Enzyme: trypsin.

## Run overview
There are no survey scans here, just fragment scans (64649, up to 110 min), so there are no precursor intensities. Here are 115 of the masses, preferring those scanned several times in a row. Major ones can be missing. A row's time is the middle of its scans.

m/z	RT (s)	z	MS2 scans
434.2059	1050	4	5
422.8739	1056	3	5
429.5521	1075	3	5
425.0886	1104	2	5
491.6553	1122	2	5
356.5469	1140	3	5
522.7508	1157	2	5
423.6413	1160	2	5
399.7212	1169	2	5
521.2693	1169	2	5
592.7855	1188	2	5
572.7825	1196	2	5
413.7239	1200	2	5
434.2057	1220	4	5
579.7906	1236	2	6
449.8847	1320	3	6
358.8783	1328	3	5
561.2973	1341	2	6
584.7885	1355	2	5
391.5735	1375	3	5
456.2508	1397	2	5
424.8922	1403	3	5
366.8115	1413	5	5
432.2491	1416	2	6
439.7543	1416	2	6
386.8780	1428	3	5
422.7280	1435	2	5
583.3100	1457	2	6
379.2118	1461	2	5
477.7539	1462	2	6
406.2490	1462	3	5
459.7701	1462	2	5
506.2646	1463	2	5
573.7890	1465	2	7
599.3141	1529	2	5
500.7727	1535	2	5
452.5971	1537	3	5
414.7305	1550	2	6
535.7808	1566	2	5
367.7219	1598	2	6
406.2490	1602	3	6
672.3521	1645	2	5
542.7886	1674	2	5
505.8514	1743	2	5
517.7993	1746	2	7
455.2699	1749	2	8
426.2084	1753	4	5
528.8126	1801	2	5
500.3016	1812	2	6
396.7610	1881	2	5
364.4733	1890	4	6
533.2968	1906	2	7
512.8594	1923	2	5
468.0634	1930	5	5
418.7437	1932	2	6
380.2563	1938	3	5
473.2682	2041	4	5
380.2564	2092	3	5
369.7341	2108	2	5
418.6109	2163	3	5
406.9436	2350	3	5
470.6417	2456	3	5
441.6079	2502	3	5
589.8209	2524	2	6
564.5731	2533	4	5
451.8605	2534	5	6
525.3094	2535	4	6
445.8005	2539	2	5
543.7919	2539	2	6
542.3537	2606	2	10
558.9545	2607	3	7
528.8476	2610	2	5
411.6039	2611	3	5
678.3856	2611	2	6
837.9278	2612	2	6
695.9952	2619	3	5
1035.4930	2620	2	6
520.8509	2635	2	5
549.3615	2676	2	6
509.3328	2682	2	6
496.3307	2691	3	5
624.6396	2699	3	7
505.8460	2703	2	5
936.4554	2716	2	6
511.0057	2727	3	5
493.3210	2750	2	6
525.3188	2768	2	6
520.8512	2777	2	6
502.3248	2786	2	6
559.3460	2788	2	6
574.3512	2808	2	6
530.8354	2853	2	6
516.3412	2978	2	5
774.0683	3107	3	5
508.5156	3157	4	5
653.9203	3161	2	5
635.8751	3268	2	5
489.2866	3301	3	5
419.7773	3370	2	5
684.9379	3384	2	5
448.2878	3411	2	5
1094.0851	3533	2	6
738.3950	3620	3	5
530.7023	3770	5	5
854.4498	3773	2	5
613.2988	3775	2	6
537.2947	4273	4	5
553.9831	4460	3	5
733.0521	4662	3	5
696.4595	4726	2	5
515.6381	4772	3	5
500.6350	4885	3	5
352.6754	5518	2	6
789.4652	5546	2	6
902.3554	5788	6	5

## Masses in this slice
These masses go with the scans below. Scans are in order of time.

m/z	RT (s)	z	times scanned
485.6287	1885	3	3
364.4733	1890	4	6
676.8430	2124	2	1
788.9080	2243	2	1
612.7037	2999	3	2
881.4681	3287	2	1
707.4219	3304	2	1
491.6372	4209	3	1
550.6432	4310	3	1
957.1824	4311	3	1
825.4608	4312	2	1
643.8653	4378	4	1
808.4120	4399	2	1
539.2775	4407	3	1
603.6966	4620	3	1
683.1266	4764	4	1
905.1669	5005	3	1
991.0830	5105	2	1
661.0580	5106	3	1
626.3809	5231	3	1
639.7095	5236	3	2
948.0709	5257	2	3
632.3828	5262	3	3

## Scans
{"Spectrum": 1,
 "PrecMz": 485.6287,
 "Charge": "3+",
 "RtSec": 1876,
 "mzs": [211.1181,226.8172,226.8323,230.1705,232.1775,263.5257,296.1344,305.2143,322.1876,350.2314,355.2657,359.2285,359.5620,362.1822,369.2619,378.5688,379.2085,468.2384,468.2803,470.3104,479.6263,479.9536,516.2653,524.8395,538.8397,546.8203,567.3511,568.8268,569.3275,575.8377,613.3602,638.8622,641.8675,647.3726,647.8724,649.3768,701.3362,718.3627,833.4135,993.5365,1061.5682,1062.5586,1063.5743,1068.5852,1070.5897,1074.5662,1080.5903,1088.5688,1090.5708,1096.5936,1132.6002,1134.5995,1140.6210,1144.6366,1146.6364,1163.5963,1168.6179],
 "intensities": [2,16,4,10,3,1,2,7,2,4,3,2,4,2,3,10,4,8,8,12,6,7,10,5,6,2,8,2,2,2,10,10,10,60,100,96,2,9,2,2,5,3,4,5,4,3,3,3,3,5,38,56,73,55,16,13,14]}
Peak annotations: 322.1876 is y2 +FR, 379.2085 is y3 +G, 516.2653 is y4 +H, 718.3627 is y6 +TT, 369.2619 is b1++ +[TMTpro]-K[TMTpro], 470.3104 is b3++ +TT, 538.8397 is b4++ +H, 567.3511 is b5++ +G, 362.1822 is y3-NH3, 701.3362 is y6-NH3, 479.6263 is precursor-H2O+++, 479.9536 is precursor-NH3+++, 305.2143 is cleaved tag
ID: [TMTpro]-K[TMTpro]TTHGFR [90%]

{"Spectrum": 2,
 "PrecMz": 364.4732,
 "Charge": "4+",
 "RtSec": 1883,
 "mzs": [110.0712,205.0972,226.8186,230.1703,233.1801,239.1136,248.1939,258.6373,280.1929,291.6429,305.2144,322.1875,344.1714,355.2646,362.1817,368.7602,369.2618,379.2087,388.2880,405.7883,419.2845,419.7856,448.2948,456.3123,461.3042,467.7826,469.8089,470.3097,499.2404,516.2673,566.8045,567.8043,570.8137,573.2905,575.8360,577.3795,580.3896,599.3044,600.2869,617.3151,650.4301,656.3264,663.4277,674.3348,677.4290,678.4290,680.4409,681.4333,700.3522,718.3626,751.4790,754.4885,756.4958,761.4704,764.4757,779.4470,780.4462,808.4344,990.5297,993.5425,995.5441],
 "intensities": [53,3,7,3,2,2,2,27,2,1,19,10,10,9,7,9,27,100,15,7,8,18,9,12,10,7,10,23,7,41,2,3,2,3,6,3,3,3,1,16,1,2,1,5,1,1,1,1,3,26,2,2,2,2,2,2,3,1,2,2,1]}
Same neutral mass as scan 1, in a different charge state and at about the same time. Shared peaks include scan 1's b1++, b3++, y2, y3, y4 and y6.
Peak annotations: 322.1875 is y2 +FR, 379.2087 is y3 +G, 516.2673 is y4 +H, 258.6373 is y4++, 617.3151 is y5 +T, 718.3626 is y6 +T, 369.2618 is b1++ +[TMTpro]-K[TMTpro], 419.7856 is b2++ +T, 470.3097 is b3++ +T, 362.1817 is y3-NH3, 499.2404 is y4-NH3, 599.3044 is y5-H2O, 600.2869 is y5-NH3, 700.3522 is y6-H2O, 461.3042 is b3-H2O++, 205.0972 is int GF, 239.1136 is int TH, 110.0712 is H immonium, 305.2144 is cleaved tag
ID: [TMTpro]-K[TMTpro]TTHGFR [99%]

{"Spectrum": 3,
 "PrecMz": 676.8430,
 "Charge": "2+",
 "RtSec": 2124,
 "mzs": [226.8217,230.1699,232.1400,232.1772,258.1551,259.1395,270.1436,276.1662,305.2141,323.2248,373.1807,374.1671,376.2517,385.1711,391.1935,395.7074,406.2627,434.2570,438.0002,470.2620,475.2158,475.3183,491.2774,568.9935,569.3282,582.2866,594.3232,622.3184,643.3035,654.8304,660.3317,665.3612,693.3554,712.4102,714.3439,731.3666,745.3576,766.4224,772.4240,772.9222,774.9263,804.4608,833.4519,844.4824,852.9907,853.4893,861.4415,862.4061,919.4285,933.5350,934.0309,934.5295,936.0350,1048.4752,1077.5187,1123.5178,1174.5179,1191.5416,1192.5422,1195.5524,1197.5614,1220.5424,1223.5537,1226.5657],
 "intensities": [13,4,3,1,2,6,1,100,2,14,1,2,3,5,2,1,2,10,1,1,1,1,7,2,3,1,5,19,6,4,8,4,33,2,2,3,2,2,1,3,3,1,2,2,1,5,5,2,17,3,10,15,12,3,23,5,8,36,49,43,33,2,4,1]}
Peak annotations: 276.1662 is y2 +TR, 391.1935 is y3 +D, 660.3317 is y6 +PAT, 731.3666 is y7 +A, 862.4061 is y8 +M, 919.4285 is y9 +G, 434.2570 is b1 +[TMTpro]-E, 491.2774 is b2 +G, 622.3184 is b3 +M, 693.3554 is b4 +A, 861.4415 is b6 +PA, 1077.5187 is b8 +TD, 258.1551 is y2-H2O, 259.1395 is y2-NH3, 373.1807 is y3-H2O, 374.1671 is y3-NH3, 475.2158 is y4-NH3, 643.3035 is y6-NH3, 714.3439 is y7-NH3, 406.2627 is a1, 594.3232 is a3, 665.3612 is a4, 833.4519 is a6, 270.1436 is int PAT, 385.1711 is int PATD, 305.2141 is cleaved tag
ID: [TMTpro]-EGMAPATDTR [99%]

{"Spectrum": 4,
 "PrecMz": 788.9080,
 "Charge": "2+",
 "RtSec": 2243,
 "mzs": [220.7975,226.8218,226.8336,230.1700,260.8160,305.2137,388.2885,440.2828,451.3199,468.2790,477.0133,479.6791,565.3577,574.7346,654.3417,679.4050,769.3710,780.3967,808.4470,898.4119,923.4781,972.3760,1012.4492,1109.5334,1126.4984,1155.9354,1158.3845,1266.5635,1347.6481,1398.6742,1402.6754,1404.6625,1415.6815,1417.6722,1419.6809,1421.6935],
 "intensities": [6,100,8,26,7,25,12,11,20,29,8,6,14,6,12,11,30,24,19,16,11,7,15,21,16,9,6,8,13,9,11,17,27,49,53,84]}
Peak annotations: 451.3199 is y1 +K[TMTpro], 565.3577 is y2 +N, 679.4050 is y3 +N, 808.4470 is y4 +E, 923.4781 is y5 +D, 1109.5334 is y7 +GE, 468.2790 is b1 +[TMTpro]-Y, 654.3417 is b3 +GE, 769.3710 is b4 +D, 898.4119 is b5 +E, 1012.4492 is b6 +N, 1126.4984 is b7 +N, 440.2828 is a1, 780.3967 is precursor-NH3++, 305.2137 is cleaved tag
ID: [TMTpro]-YGEDENNK[TMTpro] [99%]

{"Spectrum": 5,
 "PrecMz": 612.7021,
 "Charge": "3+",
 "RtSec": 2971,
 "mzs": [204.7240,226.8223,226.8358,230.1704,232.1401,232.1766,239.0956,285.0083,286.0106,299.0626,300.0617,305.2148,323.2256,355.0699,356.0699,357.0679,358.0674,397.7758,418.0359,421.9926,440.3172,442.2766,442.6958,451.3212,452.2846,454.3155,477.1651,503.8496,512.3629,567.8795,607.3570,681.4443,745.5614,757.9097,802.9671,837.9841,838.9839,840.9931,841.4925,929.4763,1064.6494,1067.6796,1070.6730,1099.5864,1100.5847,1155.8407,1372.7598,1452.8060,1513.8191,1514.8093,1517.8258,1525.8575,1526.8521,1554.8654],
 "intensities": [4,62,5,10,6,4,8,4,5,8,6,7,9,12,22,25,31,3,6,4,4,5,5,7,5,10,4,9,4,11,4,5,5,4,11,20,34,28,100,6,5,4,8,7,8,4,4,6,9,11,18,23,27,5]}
Peak annotations: 929.4763 is y8, 1099.5864 is y10 +GL, 397.7758 is b2++ +[TMTpro]-K[TMTpro]G, 454.3155 is b3++ +L, 503.8496 is b4++ +V, 567.8795 is b5++ +Q, 681.4443 is b7++ +IN, 305.2148 is cleaved tag, 1100.5847 is y10 M+1
ID: [TMTpro]-K[TMTpro]GLVQINNGER [90%]

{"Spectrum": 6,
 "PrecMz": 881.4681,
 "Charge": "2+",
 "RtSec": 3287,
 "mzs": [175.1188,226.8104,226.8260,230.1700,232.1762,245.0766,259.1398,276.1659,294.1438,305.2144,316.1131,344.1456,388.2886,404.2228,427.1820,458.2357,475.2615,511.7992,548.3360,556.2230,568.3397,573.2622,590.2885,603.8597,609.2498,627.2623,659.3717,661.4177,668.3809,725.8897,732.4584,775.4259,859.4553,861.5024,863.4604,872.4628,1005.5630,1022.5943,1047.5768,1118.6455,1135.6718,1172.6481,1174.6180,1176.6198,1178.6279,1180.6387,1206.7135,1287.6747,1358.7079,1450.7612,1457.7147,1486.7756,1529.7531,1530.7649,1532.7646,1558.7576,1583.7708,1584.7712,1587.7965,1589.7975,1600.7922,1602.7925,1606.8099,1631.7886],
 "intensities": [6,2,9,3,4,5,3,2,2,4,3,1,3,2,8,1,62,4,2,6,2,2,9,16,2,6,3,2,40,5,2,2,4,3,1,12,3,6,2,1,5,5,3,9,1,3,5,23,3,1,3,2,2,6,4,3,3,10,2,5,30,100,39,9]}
Peak annotations: 175.1188 is y1 +R, 276.1659 is y2 +T, 404.2228 is y3 +Q, 475.2615 is y4 +A, 872.4628 is b4, 1287.6747 is b8, 1358.7079 is b9 +A, 1486.7756 is b10 +Q, 1587.7965 is b11 +T, 259.1398 is y2-NH3, 458.2357 is y4-NH3, 305.2144 is cleaved tag
ID: [TMTpro]-YTM[Oxidation]RTTVNAQTR [30%]

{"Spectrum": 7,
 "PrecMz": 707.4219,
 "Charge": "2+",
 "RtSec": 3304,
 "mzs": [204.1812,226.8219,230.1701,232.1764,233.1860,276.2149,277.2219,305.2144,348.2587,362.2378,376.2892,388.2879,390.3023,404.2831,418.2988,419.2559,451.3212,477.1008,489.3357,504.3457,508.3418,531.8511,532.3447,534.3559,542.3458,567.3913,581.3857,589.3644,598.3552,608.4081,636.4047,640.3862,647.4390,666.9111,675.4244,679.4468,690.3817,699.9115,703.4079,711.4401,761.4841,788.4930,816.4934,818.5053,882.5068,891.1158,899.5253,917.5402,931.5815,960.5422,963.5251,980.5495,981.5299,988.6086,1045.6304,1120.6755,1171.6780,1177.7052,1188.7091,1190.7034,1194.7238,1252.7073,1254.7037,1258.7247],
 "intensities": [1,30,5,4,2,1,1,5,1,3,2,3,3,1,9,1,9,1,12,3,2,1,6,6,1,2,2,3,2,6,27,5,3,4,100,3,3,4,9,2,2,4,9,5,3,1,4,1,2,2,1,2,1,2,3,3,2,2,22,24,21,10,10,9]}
Peak annotations: 451.3212 is y1 +K[TMTpro], 598.3552 is y2 +M[Oxidation], 711.4401 is y3 +L, 882.5068 is y5 +GN, 362.2378 is b1 +[TMTpro]-G, 419.2559 is b2 +G, 532.3447 is b3 +L, 589.3644 is b4 +G, 703.4079 is b5 +N, 816.4934 is b6 +L, 963.5251 is b7 +M[Oxidation], 534.3559 is y2-CH4SO, 647.4390 is y3-CH4SO, 761.4841 is y4-CH4SO, 818.5053 is y5-CH4SO, 988.6086 is y7-CH4SO, 899.5253 is b7-CH4SO, 504.3457 is a3, 788.4930 is a6, 675.4244 is precursor-CH4SO++, 305.2144 is cleaved tag
ID: [TMTpro]-GGLGNLM[Oxidation]K[TMTpro] [90%]

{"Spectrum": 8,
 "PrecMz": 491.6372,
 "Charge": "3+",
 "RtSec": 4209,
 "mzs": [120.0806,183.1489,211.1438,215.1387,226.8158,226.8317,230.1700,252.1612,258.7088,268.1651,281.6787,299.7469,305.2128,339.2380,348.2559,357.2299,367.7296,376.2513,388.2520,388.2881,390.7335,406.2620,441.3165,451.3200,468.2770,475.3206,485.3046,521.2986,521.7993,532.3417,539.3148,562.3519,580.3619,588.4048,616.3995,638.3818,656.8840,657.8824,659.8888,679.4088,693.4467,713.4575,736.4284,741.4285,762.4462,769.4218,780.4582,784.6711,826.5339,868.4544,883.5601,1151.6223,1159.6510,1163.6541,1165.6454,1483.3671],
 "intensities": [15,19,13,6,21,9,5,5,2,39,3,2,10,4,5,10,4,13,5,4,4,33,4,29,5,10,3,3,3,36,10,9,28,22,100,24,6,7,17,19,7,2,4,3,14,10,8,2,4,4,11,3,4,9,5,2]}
Peak annotations: 451.3200 is y1 +K[TMTpro], 580.3619 is y2 +E, 693.4467 is y3 +L, 376.2513 is b1 +[TMTpro]-A, 475.3206 is b2 +V, 532.3417 is b3 +G, 679.4088 is b4 +F, 780.4582 is b5 +T, 562.3519 is y2-H2O, 281.6787 is y2-H2O++, 762.4462 is b5-H2O, 348.2559 is a1, 120.0806 is F immonium, 305.2128 is cleaved tag
ID: [TMTpro]-AVGFTLEK[TMTpro] [99%]

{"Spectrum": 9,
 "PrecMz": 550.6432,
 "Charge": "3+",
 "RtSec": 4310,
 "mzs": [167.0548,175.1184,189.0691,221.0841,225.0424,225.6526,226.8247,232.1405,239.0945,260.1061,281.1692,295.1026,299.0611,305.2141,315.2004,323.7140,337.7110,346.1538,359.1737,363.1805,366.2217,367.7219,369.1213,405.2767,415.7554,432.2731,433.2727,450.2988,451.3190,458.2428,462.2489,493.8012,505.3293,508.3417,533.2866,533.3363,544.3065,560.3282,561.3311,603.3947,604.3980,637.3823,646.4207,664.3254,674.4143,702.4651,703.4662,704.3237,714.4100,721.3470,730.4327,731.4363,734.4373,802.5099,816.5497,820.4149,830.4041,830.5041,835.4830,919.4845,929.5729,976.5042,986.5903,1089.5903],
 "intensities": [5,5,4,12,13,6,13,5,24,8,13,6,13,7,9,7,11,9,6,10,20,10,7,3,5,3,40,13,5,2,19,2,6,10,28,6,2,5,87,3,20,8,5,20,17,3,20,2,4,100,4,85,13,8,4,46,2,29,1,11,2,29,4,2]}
Peak annotations: 175.1184 is y1 +R, 232.1405 is y2 +G, 363.1805 is y3 +M, 462.2489 is y4 +V, 533.2866 is y5 +A, 664.3254 is y6 +M, 721.3470 is y7 +G, 820.4149 is y8 +V, 919.4845 is y9 +V, 976.5042 is y10 +G, 1089.5903 is y11 +I, 433.2727 is b1 +[TMTpro]-Q, 561.3311 is b2 +Q, 674.4143 is b3 +I, 731.4363 is b4 +G, 830.5041 is b5 +V, 929.5729 is b6 +V, 986.5903 is b7 +G, 346.1538 is y3-NH3, 704.3237 is y7-NH3, 544.3065 is b2-NH3, 714.4100 is b4-NH3, 405.2767 is a1, 533.3363 is a2, 646.4207 is a3, 802.5099 is a5, 189.0691 is int GM, 260.1061 is int GMA, 359.1737 is int VGMA, 305.2141 is cleaved tag
ID: [TMTpro]-QQIGVVGMAVMGR [99%]

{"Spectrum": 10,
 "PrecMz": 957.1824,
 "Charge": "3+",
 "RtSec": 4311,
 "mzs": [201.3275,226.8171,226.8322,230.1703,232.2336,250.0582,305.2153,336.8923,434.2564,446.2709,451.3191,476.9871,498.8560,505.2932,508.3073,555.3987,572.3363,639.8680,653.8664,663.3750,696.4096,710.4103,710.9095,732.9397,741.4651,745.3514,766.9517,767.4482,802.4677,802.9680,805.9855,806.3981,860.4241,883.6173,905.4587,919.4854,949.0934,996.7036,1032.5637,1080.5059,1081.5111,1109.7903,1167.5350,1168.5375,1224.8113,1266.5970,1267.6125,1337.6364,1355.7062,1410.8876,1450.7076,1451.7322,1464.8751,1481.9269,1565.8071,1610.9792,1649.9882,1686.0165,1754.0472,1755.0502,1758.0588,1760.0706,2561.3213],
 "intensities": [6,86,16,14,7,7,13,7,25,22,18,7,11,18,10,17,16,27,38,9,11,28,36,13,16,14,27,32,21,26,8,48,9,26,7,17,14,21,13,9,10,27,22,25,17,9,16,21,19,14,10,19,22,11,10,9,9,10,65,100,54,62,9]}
Peak annotations: 446.2709 is y4, 860.4241 is y8, 1080.5059 is y10 +GY, 1167.5350 is y11 +S, 1266.5970 is y12 +V, 1337.6364 is y13 +A, 1450.7076 is y14 +L, 508.3073 is b3++ +[TMTpro]-YK[TMTpro]D, 572.3363 is b4++ +Q, 653.8664 is b5++ +Y, 710.4103 is b6++ +I, 766.9517 is b7++ +L, 802.4677 is b8++ +A, 305.2153 is cleaved tag, 710.9095 is b6++ M+1, 767.4482 is b7++ M+1, 802.9680 is b8++ M+1, 1081.5111 is y10 M+1, 1168.5375 is y11 M+1
ID: [TMTpro]-YK[TMTpro]DQYILAVSGYNANDSAIR [99%]
Likely co-fragmented peptide: [TMTpro]-EAWDIIK[TMTpro]K[TMTpro] (2+, m/z 958.09): 451.3191 is y1, 505.2932 is b2, 806.3981 is b4, 883.6173 is y2, 919.4854 is b5, 996.7036 is y3, 1032.5637 is b6, 1109.7903 is y4, 1224.8113 is y5, 1410.8876 is y6, 1464.8751 is b7, 1481.9269 is y7

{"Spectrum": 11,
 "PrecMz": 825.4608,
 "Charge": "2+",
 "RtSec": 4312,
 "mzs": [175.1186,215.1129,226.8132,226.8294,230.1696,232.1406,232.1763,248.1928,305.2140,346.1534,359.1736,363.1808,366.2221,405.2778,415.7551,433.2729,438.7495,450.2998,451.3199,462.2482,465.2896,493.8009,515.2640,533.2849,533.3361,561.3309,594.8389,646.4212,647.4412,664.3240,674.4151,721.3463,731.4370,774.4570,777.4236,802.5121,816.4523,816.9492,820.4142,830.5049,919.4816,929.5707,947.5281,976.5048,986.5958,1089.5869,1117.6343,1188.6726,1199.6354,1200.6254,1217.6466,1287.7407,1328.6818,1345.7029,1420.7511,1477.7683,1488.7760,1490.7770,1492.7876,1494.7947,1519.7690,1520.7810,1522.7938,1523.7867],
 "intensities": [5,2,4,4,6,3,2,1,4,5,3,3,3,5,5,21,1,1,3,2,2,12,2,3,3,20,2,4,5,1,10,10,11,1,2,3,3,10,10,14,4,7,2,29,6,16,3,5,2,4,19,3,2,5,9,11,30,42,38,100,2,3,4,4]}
The same neutral mass as scan 9, at another charge and at about the same time. Shared peaks include scan 9's y4, y5, y6, y7, y8, y9, y10 and y11.
Peak annotations: 175.1186 is y1 +R, 232.1406 is y2 +G, 363.1808 is y3 +M, 462.2482 is y4 +V, 533.2849 is y5 +A, 664.3240 is y6 +M, 721.3463 is y7 +G, 820.4142 is y8 +V, 919.4816 is y9 +V, 976.5048 is y10 +G, 1089.5869 is y11 +I, 1217.6466 is y12 +Q, 433.2729 is b1 +[TMTpro]-Q, 561.3309 is b2 +Q, 674.4151 is b3 +I, 731.4370 is b4 +G, 830.5049 is b5 +V, 929.5707 is b6 +V, 986.5958 is b7 +G, 1117.6343 is b8 +M, 1188.6726 is b9 +A, 1287.7407 is b10 +V, 215.1129 is y2-NH3, 346.1534 is y3-NH3, 1200.6254 is y12-NH3, 405.2778 is a1, 533.3361 is a2, 646.4212 is a3, 802.5121 is a5, 816.4523 is precursor-H2O++, 816.9492 is precursor-NH3++, 359.1736 is int VGMA, 305.2140 is cleaved tag
ID: [TMTpro]-QQIGVVGMAVMGR [99%]

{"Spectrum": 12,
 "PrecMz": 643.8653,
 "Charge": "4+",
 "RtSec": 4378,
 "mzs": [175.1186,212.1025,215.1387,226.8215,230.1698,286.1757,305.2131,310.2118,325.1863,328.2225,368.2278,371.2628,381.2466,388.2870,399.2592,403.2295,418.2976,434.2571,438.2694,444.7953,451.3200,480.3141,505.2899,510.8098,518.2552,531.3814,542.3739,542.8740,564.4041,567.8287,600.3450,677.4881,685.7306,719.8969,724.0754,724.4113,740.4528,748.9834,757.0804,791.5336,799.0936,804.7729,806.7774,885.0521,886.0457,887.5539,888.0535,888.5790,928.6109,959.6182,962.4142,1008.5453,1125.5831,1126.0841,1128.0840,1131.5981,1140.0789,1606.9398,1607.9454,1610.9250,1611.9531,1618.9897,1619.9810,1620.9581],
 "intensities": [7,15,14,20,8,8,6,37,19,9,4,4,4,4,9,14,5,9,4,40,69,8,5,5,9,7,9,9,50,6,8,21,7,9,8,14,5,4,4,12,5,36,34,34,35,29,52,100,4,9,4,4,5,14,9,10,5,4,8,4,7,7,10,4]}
Peak annotations: 175.1186 is y1 +R, 403.2295 is y3 +VE, 518.2552 is y4 +D, 719.8969 is y9++, 418.2976 is b1 +[TMTpro]-I, 531.3814 is b2 +L, 510.8098 is b6++, 567.8287 is b7++ +N, 685.7306 is b12+++, 724.0754 is b13+++ +D, 305.2131 is cleaved tag, 724.4113 is b13+++ M+1
ID: [TMTpro]-ILGRFENPYLK[TMTpro]DDVER [90%]

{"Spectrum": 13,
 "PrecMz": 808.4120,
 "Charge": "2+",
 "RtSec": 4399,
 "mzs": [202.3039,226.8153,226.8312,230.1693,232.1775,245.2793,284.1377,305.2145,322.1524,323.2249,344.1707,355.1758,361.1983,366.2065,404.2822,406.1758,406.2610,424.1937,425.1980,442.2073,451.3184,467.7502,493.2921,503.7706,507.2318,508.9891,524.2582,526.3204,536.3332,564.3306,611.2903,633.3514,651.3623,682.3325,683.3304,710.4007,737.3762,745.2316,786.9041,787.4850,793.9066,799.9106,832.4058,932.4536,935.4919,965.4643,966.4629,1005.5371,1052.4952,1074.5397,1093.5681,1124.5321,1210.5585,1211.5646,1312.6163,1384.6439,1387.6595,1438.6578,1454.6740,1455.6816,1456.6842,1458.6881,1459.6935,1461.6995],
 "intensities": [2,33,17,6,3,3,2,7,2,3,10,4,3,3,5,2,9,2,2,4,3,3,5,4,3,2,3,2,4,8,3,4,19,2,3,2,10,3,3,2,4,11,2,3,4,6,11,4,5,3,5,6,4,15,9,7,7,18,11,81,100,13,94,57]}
Peak annotations: 361.1983 is y2 +WR, 524.2582 is y3 +Y, 611.2903 is y4 +S, 682.3325 is y5 +A, 965.4643 is y7 +PW, 1052.4952 is y8 +S, 1210.5585 is y10 +SA, 406.2610 is b1 +[TMTpro]-T, 493.2921 is b2 +S, 564.3306 is b3 +A, 651.3623 is b4 +S, 1005.5371 is b7 +PWA, 344.1707 is y2-NH3, 507.2318 is y3-NH3, 633.3514 is b4-H2O, 1074.5397 is b8-H2O, 536.3332 is a3, 799.9106 is precursor-NH3++, 305.2145 is cleaved tag
ID: [TMTpro]-TSASPWASYWR [99%]

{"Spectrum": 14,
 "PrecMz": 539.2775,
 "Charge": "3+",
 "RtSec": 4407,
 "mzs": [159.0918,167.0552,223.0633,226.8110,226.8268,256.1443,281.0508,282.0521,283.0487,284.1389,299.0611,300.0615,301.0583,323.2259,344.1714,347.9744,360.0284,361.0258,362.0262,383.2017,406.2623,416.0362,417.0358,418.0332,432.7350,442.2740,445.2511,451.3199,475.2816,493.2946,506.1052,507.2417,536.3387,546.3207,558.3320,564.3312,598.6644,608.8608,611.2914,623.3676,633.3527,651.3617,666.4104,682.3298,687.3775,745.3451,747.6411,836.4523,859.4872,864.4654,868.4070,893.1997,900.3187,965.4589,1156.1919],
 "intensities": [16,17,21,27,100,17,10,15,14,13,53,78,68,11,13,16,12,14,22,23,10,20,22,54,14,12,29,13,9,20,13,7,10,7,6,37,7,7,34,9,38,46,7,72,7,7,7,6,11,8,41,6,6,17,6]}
The same neutral mass as scan 13, in a different charge state and at about the same time. Shared peaks include that scan's b1, b2, b3, b4, y4, y5 and y7.
Peak annotations: 611.2914 is y4, 682.3298 is y5 +A, 868.4070 is y6 +W, 965.4589 is y7 +P, 406.2623 is b1 +[TMTpro]-T, 493.2946 is b2 +S, 564.3312 is b3 +A, 651.3617 is b4 +S, 344.1714 is y2-NH3, 475.2816 is b2-H2O, 546.3207 is b3-H2O, 633.3527 is b4-H2O, 536.3387 is a3, 623.3676 is a4, 159.0918 is W immonium
ID: [TMTpro]-TSASPWASYWR [99%]

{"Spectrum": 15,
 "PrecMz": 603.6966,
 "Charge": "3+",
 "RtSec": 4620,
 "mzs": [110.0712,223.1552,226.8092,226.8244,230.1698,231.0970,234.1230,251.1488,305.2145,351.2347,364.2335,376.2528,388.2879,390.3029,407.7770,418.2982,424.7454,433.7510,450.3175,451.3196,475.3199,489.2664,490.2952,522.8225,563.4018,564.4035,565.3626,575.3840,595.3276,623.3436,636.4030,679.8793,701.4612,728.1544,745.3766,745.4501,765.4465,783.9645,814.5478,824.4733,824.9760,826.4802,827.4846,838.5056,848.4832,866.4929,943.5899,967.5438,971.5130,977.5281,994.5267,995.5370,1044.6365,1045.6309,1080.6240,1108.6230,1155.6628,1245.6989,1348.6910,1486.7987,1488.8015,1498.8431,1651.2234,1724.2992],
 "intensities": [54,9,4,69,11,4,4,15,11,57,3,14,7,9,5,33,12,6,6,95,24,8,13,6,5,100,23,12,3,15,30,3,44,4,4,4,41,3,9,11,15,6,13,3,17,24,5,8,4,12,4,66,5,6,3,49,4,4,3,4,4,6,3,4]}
Peak annotations: 451.3196 is y1 +K[TMTpro], 564.4035 is y2 +L, 701.4612 is y3 +H, 351.2347 is y3++, 814.5478 is y4 +L, 407.7770 is y4++, 943.5899 is y5 +E, 1044.6365 is y6 +T, 522.8225 is y6++, 418.2982 is b1 +[TMTpro]-I, 565.3626 is b2 +F, 636.4030 is b3 +A, 765.4465 is b4 +E, 866.4929 is b5 +T, 995.5370 is b6 +E, 1108.6230 is b7 +L, 623.3436 is b8++ +H, 679.8793 is b9++ +L, 1155.6628 is y7-H2O, 848.4832 is b5-H2O, 977.5281 is b6-H2O, 390.3029 is a1, 967.5438 is a6, 1080.6240 is a7, 223.1552 is int LH-CO, 231.0970 is int ET, 251.1488 is int LH, 364.2335 is int LHL, 110.0712 is H immonium, 305.2145 is cleaved tag, 1045.6309 is y6 M+1
ID: [TMTpro]-IFAETELHLK[TMTpro] [99%]

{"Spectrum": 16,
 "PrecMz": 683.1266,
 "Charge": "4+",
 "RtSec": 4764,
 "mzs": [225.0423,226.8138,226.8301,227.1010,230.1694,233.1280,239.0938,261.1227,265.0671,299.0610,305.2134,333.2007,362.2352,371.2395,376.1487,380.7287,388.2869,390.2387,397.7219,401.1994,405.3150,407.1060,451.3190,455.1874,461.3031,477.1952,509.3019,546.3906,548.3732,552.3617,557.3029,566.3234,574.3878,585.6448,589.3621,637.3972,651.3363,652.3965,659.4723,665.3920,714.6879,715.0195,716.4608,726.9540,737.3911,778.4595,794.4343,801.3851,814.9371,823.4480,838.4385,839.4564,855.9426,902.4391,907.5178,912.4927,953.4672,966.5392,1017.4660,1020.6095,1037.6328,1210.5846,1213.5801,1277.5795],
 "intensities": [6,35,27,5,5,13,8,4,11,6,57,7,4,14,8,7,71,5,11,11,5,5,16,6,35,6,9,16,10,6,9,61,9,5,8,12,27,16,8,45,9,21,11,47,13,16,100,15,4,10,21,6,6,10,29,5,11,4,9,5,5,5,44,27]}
Peak annotations: 371.2395 is y3 +PVR, 557.3029 is y5 +GE, 801.3851 is y7 +PM[Oxidation], 401.1994 is y7++, 902.4391 is y8 +T, 1017.4660 is y9 +D, 1277.5795 is y11 +PY, 362.2352 is b1 +[TMTpro]-G, 509.3019 is b2 +F, 566.3234 is b3 +G, 665.3920 is b4 +V, 794.4343 is b5 +E, 907.5178 is b6 +L, 1020.6095 is b7 +L, 726.9540 is b8++ +K[TMTpro], 737.3911 is y7-CH4SO, 838.4385 is y8-CH4SO, 953.4672 is y9-CH4SO, 1213.5801 is y11-CH4SO, 637.3972 is a4, 376.1487 is int PYD, 477.1952 is int PYDT, 659.4723 is int LLK[TMTpro], 305.2134 is cleaved tag
ID: [TMTpro]-GFGVELLK[TMTpro]PYDTPM[Oxidation]GEPVR [99%]

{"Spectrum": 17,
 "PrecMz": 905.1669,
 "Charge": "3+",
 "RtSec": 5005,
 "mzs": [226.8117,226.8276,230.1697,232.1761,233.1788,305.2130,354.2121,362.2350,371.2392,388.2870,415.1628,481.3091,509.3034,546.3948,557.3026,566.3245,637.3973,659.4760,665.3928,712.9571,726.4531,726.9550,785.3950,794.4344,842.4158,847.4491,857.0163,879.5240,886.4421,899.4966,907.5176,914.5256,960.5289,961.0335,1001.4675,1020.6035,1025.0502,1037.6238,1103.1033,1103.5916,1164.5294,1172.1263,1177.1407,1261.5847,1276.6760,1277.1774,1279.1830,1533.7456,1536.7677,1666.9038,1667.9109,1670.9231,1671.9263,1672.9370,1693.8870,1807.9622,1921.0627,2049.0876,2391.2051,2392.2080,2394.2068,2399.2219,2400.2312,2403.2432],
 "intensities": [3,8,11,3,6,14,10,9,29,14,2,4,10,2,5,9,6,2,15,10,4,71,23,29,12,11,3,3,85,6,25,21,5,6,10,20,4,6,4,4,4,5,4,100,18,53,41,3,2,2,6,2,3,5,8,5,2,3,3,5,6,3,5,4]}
Compared with scan 16, this peptide measures about 16.00 Da lighter. Recurring here: that scan's b3, b4, b5, b6, b7, b8++, y3 and y5. Moved by the same mass: scan 16's y7 to 785.3950, y8 to 886.4421, y9 to 1001.4675, y11 to 1261.5847.
Peak annotations: 371.2392 is y3 +PVR, 557.3026 is y5 +GE, 785.3950 is y7 +PM, 886.4421 is y8 +T, 1001.4675 is y9 +D, 1164.5294 is y10 +Y, 1261.5847 is y11 +P, 1693.8870 is y12 +K[TMTpro], 847.4491 is y12++, 960.5289 is y14++ +LL, 2049.0876 is y15 +E, 1025.0502 is y15++, 1103.1033 is y17++ +GV, 362.2350 is b1 +[TMTpro]-G, 509.3034 is b2 +F, 566.3245 is b3 +G, 665.3928 is b4 +V, 794.4344 is b5 +E, 907.5176 is b6 +L, 1020.6035 is b7 +L, 726.9550 is b8++ +K[TMTpro], 857.0163 is b10++ +PY, 914.5256 is b11++ +D, 1172.1263 is b16++, 354.2121 is y3-NH3, 481.3091 is a2, 637.3973 is a4, 879.5240 is a6, 899.4966 is precursor-NH3+++, 415.1628 is int PMGE, 546.3948 is int LK[TMTpro], 659.4760 is int LLK[TMTpro], 305.2130 is cleaved tag, 961.0335 is y14++ M+1
ID: [TMTpro]-GFGVELLK[TMTpro]PYDTPMGEPVR [99%]

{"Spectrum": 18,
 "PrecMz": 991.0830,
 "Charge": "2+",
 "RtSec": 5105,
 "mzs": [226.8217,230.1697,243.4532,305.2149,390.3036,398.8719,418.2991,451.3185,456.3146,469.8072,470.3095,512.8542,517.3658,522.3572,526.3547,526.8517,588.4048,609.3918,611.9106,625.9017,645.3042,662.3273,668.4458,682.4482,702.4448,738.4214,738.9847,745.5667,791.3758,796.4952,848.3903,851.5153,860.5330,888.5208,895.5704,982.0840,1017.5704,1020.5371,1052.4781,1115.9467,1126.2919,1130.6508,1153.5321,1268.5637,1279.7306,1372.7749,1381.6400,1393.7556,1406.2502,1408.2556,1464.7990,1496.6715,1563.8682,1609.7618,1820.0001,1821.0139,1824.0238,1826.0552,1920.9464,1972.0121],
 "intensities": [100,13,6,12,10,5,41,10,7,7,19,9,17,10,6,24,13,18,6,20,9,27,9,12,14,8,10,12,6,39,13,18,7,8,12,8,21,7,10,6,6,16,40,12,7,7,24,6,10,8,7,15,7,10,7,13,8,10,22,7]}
Peak annotations: 451.3185 is y1 +K[TMTpro], 522.3572 is y2 +A, 609.3918 is y3 +S, 738.4214 is y4 +E, 851.5153 is y5 +I, 1279.7306 is y8 +WEI, 1393.7556 is y9 +N, 1464.7990 is y10 +A, 1563.8682 is y11 +V, 418.2991 is b1 +[TMTpro]-I, 517.3658 is b2 +V, 588.4048 is b3 +A, 702.4448 is b4 +N, 888.5208 is b5 +W, 1017.5704 is b6 +E, 1130.6508 is b7 +I, 1372.7749 is b9 +IE, 390.3036 is a1, 860.5330 is a5, 982.0840 is precursor-H2O++, 305.2149 is cleaved tag
ID: [TMTpro]-IVANWEIIESAK[TMTpro] [99%]
Likely co-fragmented peptide: [TMTpro]-TTK[TMTpro]LPTIIDIDTGFGEPMSATR (3+, m/z 991.55): 662.3273 is y6, 791.3758 is y7, 848.3903 is y8, 1052.4781 is y10, 1153.5321 is y11, 1268.5637 is y12, 1381.6400 is y13, 1496.6715 is y14

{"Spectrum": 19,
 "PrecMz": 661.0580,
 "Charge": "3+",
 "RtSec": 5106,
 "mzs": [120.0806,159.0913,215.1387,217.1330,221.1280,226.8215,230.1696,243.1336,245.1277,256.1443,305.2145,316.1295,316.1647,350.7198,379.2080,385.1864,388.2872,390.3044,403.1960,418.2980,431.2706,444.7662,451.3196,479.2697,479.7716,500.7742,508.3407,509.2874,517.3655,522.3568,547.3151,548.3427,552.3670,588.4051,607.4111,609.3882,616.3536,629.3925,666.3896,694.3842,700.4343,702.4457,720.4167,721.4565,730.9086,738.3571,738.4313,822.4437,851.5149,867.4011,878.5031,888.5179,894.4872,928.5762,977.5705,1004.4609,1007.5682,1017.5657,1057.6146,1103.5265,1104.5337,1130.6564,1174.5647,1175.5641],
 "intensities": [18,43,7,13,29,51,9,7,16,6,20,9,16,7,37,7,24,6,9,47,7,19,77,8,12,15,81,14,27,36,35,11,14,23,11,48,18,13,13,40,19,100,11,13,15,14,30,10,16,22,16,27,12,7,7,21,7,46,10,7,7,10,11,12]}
Same neutral mass as scan 18, in a different charge state and at about the same time. Shared peaks include scan 18's b5, b6, b7, y1, y2, y3, y4 and y5.
Peak annotations: 451.3196 is y1 +K[TMTpro], 522.3568 is y2 +A, 609.3882 is y3 +S, 738.4313 is y4 +E, 851.5149 is y5 +I, 418.2980 is b1 +[TMTpro]-I, 517.3655 is b2 +V, 588.4051 is b3 +A, 702.4457 is b4 +N, 888.5179 is b5 +W, 1017.5657 is b6 +E, 1130.6564 is b7 +I, 720.4167 is y4-H2O, 390.3044 is a1, 215.1387 is int EI-CO, 243.1336 is int EI, 316.1295 is int WE, 159.0913 is W immonium, 305.2145 is cleaved tag
ID: [TMTpro]-IVANWEIIESAK[TMTpro] [99%]

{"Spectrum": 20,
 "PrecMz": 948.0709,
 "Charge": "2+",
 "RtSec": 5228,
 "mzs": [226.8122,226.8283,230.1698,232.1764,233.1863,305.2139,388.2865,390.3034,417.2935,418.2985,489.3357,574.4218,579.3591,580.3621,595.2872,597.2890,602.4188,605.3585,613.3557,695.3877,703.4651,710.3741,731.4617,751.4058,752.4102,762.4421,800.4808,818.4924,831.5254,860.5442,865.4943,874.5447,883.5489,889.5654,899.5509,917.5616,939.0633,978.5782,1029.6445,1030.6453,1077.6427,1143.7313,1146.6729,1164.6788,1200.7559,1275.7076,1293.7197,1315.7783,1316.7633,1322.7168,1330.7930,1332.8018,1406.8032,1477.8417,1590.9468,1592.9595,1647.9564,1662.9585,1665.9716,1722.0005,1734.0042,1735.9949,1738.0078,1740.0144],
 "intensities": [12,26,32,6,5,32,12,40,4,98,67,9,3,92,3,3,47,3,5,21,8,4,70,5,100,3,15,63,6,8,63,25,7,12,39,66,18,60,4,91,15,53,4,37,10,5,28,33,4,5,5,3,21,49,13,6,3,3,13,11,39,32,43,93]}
Peak annotations: 580.3621 is y2 +K[TMTpro]E, 695.3877 is y3 +D, 752.4102 is y4 +G, 865.4943 is y5 +L, 978.5782 is y6 +L, 1077.6427 is y7 +V, 1164.6788 is y8 +S, 1293.7197 is y9 +E, 1406.8032 is y10 +L, 1477.8417 is y11 +A, 418.2985 is b1 +[TMTpro]-I, 489.3357 is b2 +A, 602.4188 is b3 +L, 731.4617 is b4 +E, 818.4924 is b5 +S, 917.5616 is b6 +V, 1030.6453 is b7 +L, 1143.7313 is b8 +L, 1200.7559 is b9 +G, 1315.7783 is b10 +D, 874.5447 is b11++ +K[TMTpro], 1146.6729 is y8-H2O, 1275.7076 is y9-H2O, 800.4808 is b5-H2O, 899.5509 is b6-H2O, 390.3034 is a1, 574.4218 is a3, 703.4651 is a4, 889.5654 is a6, 939.0633 is precursor-H2O++, 605.3585 is int GDK[TMTpro], 305.2139 is cleaved tag
ID: [TMTpro]-IALESVLLGDK[TMTpro]E [99%]

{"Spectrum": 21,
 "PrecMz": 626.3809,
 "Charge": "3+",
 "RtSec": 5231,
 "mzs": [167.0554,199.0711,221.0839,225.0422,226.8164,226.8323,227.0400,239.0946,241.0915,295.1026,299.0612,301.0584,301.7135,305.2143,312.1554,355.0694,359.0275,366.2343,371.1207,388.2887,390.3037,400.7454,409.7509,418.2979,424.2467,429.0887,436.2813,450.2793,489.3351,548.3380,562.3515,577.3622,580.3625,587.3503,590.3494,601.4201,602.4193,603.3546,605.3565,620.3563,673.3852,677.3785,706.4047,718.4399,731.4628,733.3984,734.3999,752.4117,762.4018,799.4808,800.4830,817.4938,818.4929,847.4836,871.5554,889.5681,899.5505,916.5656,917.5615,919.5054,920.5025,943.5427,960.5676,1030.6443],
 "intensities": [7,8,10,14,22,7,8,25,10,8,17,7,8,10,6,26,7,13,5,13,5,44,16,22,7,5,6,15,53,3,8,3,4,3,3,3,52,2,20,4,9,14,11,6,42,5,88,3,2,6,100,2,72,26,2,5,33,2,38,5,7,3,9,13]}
Peak annotations: no assignments
ID: none found

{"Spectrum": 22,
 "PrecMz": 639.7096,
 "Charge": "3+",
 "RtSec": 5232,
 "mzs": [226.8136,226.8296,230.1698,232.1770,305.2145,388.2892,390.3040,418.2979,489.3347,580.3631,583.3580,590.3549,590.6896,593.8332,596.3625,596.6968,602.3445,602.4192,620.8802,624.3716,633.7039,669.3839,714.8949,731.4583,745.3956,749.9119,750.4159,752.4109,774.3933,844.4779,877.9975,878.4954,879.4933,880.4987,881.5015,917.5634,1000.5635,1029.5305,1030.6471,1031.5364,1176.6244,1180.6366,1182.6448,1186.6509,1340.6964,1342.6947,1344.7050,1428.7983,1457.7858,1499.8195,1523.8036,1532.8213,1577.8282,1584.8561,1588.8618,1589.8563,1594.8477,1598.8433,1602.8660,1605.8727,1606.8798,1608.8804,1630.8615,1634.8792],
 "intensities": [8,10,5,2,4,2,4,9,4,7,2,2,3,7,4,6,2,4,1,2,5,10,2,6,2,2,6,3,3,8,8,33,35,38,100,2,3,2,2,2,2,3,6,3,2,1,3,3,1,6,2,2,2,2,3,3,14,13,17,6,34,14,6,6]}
Peak annotations: 580.3631 is y2 +K[TMTpro]E, 774.3933 is y4 +GD[Cation:Na], 1000.5635 is y6 +LL, 1186.6509 is y8 +SV, 593.8332 is y8++, 1428.7983 is y10 +LE, 714.8949 is y10++, 1499.8195 is y11 +A, 750.4159 is y11++, 418.2979 is b1 +[TMTpro]-I, 489.3347 is b2 +A, 602.4192 is b3 +L, 731.4583 is b4 +E, 917.5634 is b6 +SV, 1030.6471 is b7 +L, 390.3040 is a1, 633.7039 is precursor-H2O+++, 305.2145 is cleaved tag
ID: [TMTpro]-IALESVLLGDK[TMTpro]E with a sodium ion in place of a proton (+21.982 Da) (unlocalised) [40%]

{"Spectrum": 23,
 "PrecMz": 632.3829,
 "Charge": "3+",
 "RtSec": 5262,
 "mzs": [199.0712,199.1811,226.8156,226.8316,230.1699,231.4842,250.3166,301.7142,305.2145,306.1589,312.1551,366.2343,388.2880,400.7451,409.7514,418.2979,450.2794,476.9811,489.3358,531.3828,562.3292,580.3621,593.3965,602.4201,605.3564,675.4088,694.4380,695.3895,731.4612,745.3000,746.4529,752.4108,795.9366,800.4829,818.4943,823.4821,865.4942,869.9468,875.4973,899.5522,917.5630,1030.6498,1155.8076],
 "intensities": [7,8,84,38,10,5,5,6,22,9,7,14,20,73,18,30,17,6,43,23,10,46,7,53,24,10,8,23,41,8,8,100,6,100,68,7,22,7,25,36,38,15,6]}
The same neutral mass as scan 20, at another charge. Recurring here: scan 20's b4, b5, b6, b7, y2, y3, y4 and y5.
Peak annotations: 580.3621 is y2 +K[TMTpro]E, 695.3895 is y3 +D, 752.4108 is y4 +G, 865.4942 is y5 +L, 418.2979 is b1 +[TMTpro]-I, 489.3358 is b2 +A, 602.4201 is b3 +L, 731.4612 is b4 +E, 818.4943 is b5 +S, 917.5630 is b6 +V, 1030.6498 is b7 +L, 800.4829 is b5-H2O, 899.5522 is b6-H2O, 605.3564 is int GDK[TMTpro], 305.2145 is cleaved tag
ID: [TMTpro]-IALESVLLGDK[TMTpro]E [99%]
Likely co-fragmented peptide: [TMTpro]-WALAEVVETAK[TMTpro]A (3+, m/z 632.71): 562.3292 is b2, 593.3965 is y3, 694.4380 is y4, 746.4529 is b4, 823.4821 is y5, 875.4973 is b5

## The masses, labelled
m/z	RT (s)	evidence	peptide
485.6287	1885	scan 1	[TMTpro]-K[TMTpro]TTHGFR
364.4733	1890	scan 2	[TMTpro]-K[TMTpro]TTHGFR
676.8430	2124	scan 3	[TMTpro]-EGMAPATDTR
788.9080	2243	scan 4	[TMTpro]-YGEDENNK[TMTpro]
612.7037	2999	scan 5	[TMTpro]-K[TMTpro]GLVQINNGER
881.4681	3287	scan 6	[TMTpro]-YTM[Oxidation]RTTVNAQTR (only a guess)
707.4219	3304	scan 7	[TMTpro]-GGLGNLM[Oxidation]K[TMTpro]
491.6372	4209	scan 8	[TMTpro]-AVGFTLEK[TMTpro]
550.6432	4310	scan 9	[TMTpro]-QQIGVVGMAVMGR
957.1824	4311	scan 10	[TMTpro]-YK[TMTpro]DQYILAVSGYNANDSAIR
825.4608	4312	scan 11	[TMTpro]-QQIGVVGMAVMGR
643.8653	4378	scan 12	[TMTpro]-ILGRFENPYLK[TMTpro]DDVER
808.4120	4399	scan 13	[TMTpro]-TSASPWASYWR
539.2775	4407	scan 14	[TMTpro]-TSASPWASYWR
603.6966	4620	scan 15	[TMTpro]-IFAETELHLK[TMTpro]
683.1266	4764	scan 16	[TMTpro]-GFGVELLK[TMTpro]PYDTPM[Oxidation]GEPVR
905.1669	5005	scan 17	[TMTpro]-GFGVELLK[TMTpro]PYDTPMGEPVR
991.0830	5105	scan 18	[TMTpro]-IVANWEIIESAK[TMTpro]
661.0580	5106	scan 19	[TMTpro]-IVANWEIIESAK[TMTpro]
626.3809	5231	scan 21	unknown
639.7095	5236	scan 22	[TMTpro]-IALESVLLGDK[TMTpro]E with a sodium ion in place of a proton (+21.982 Da); the site is not settled (only a guess)
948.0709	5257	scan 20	[TMTpro]-IALESVLLGDK[TMTpro]E
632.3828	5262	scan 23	[TMTpro]-IALESVLLGDK[TMTpro]E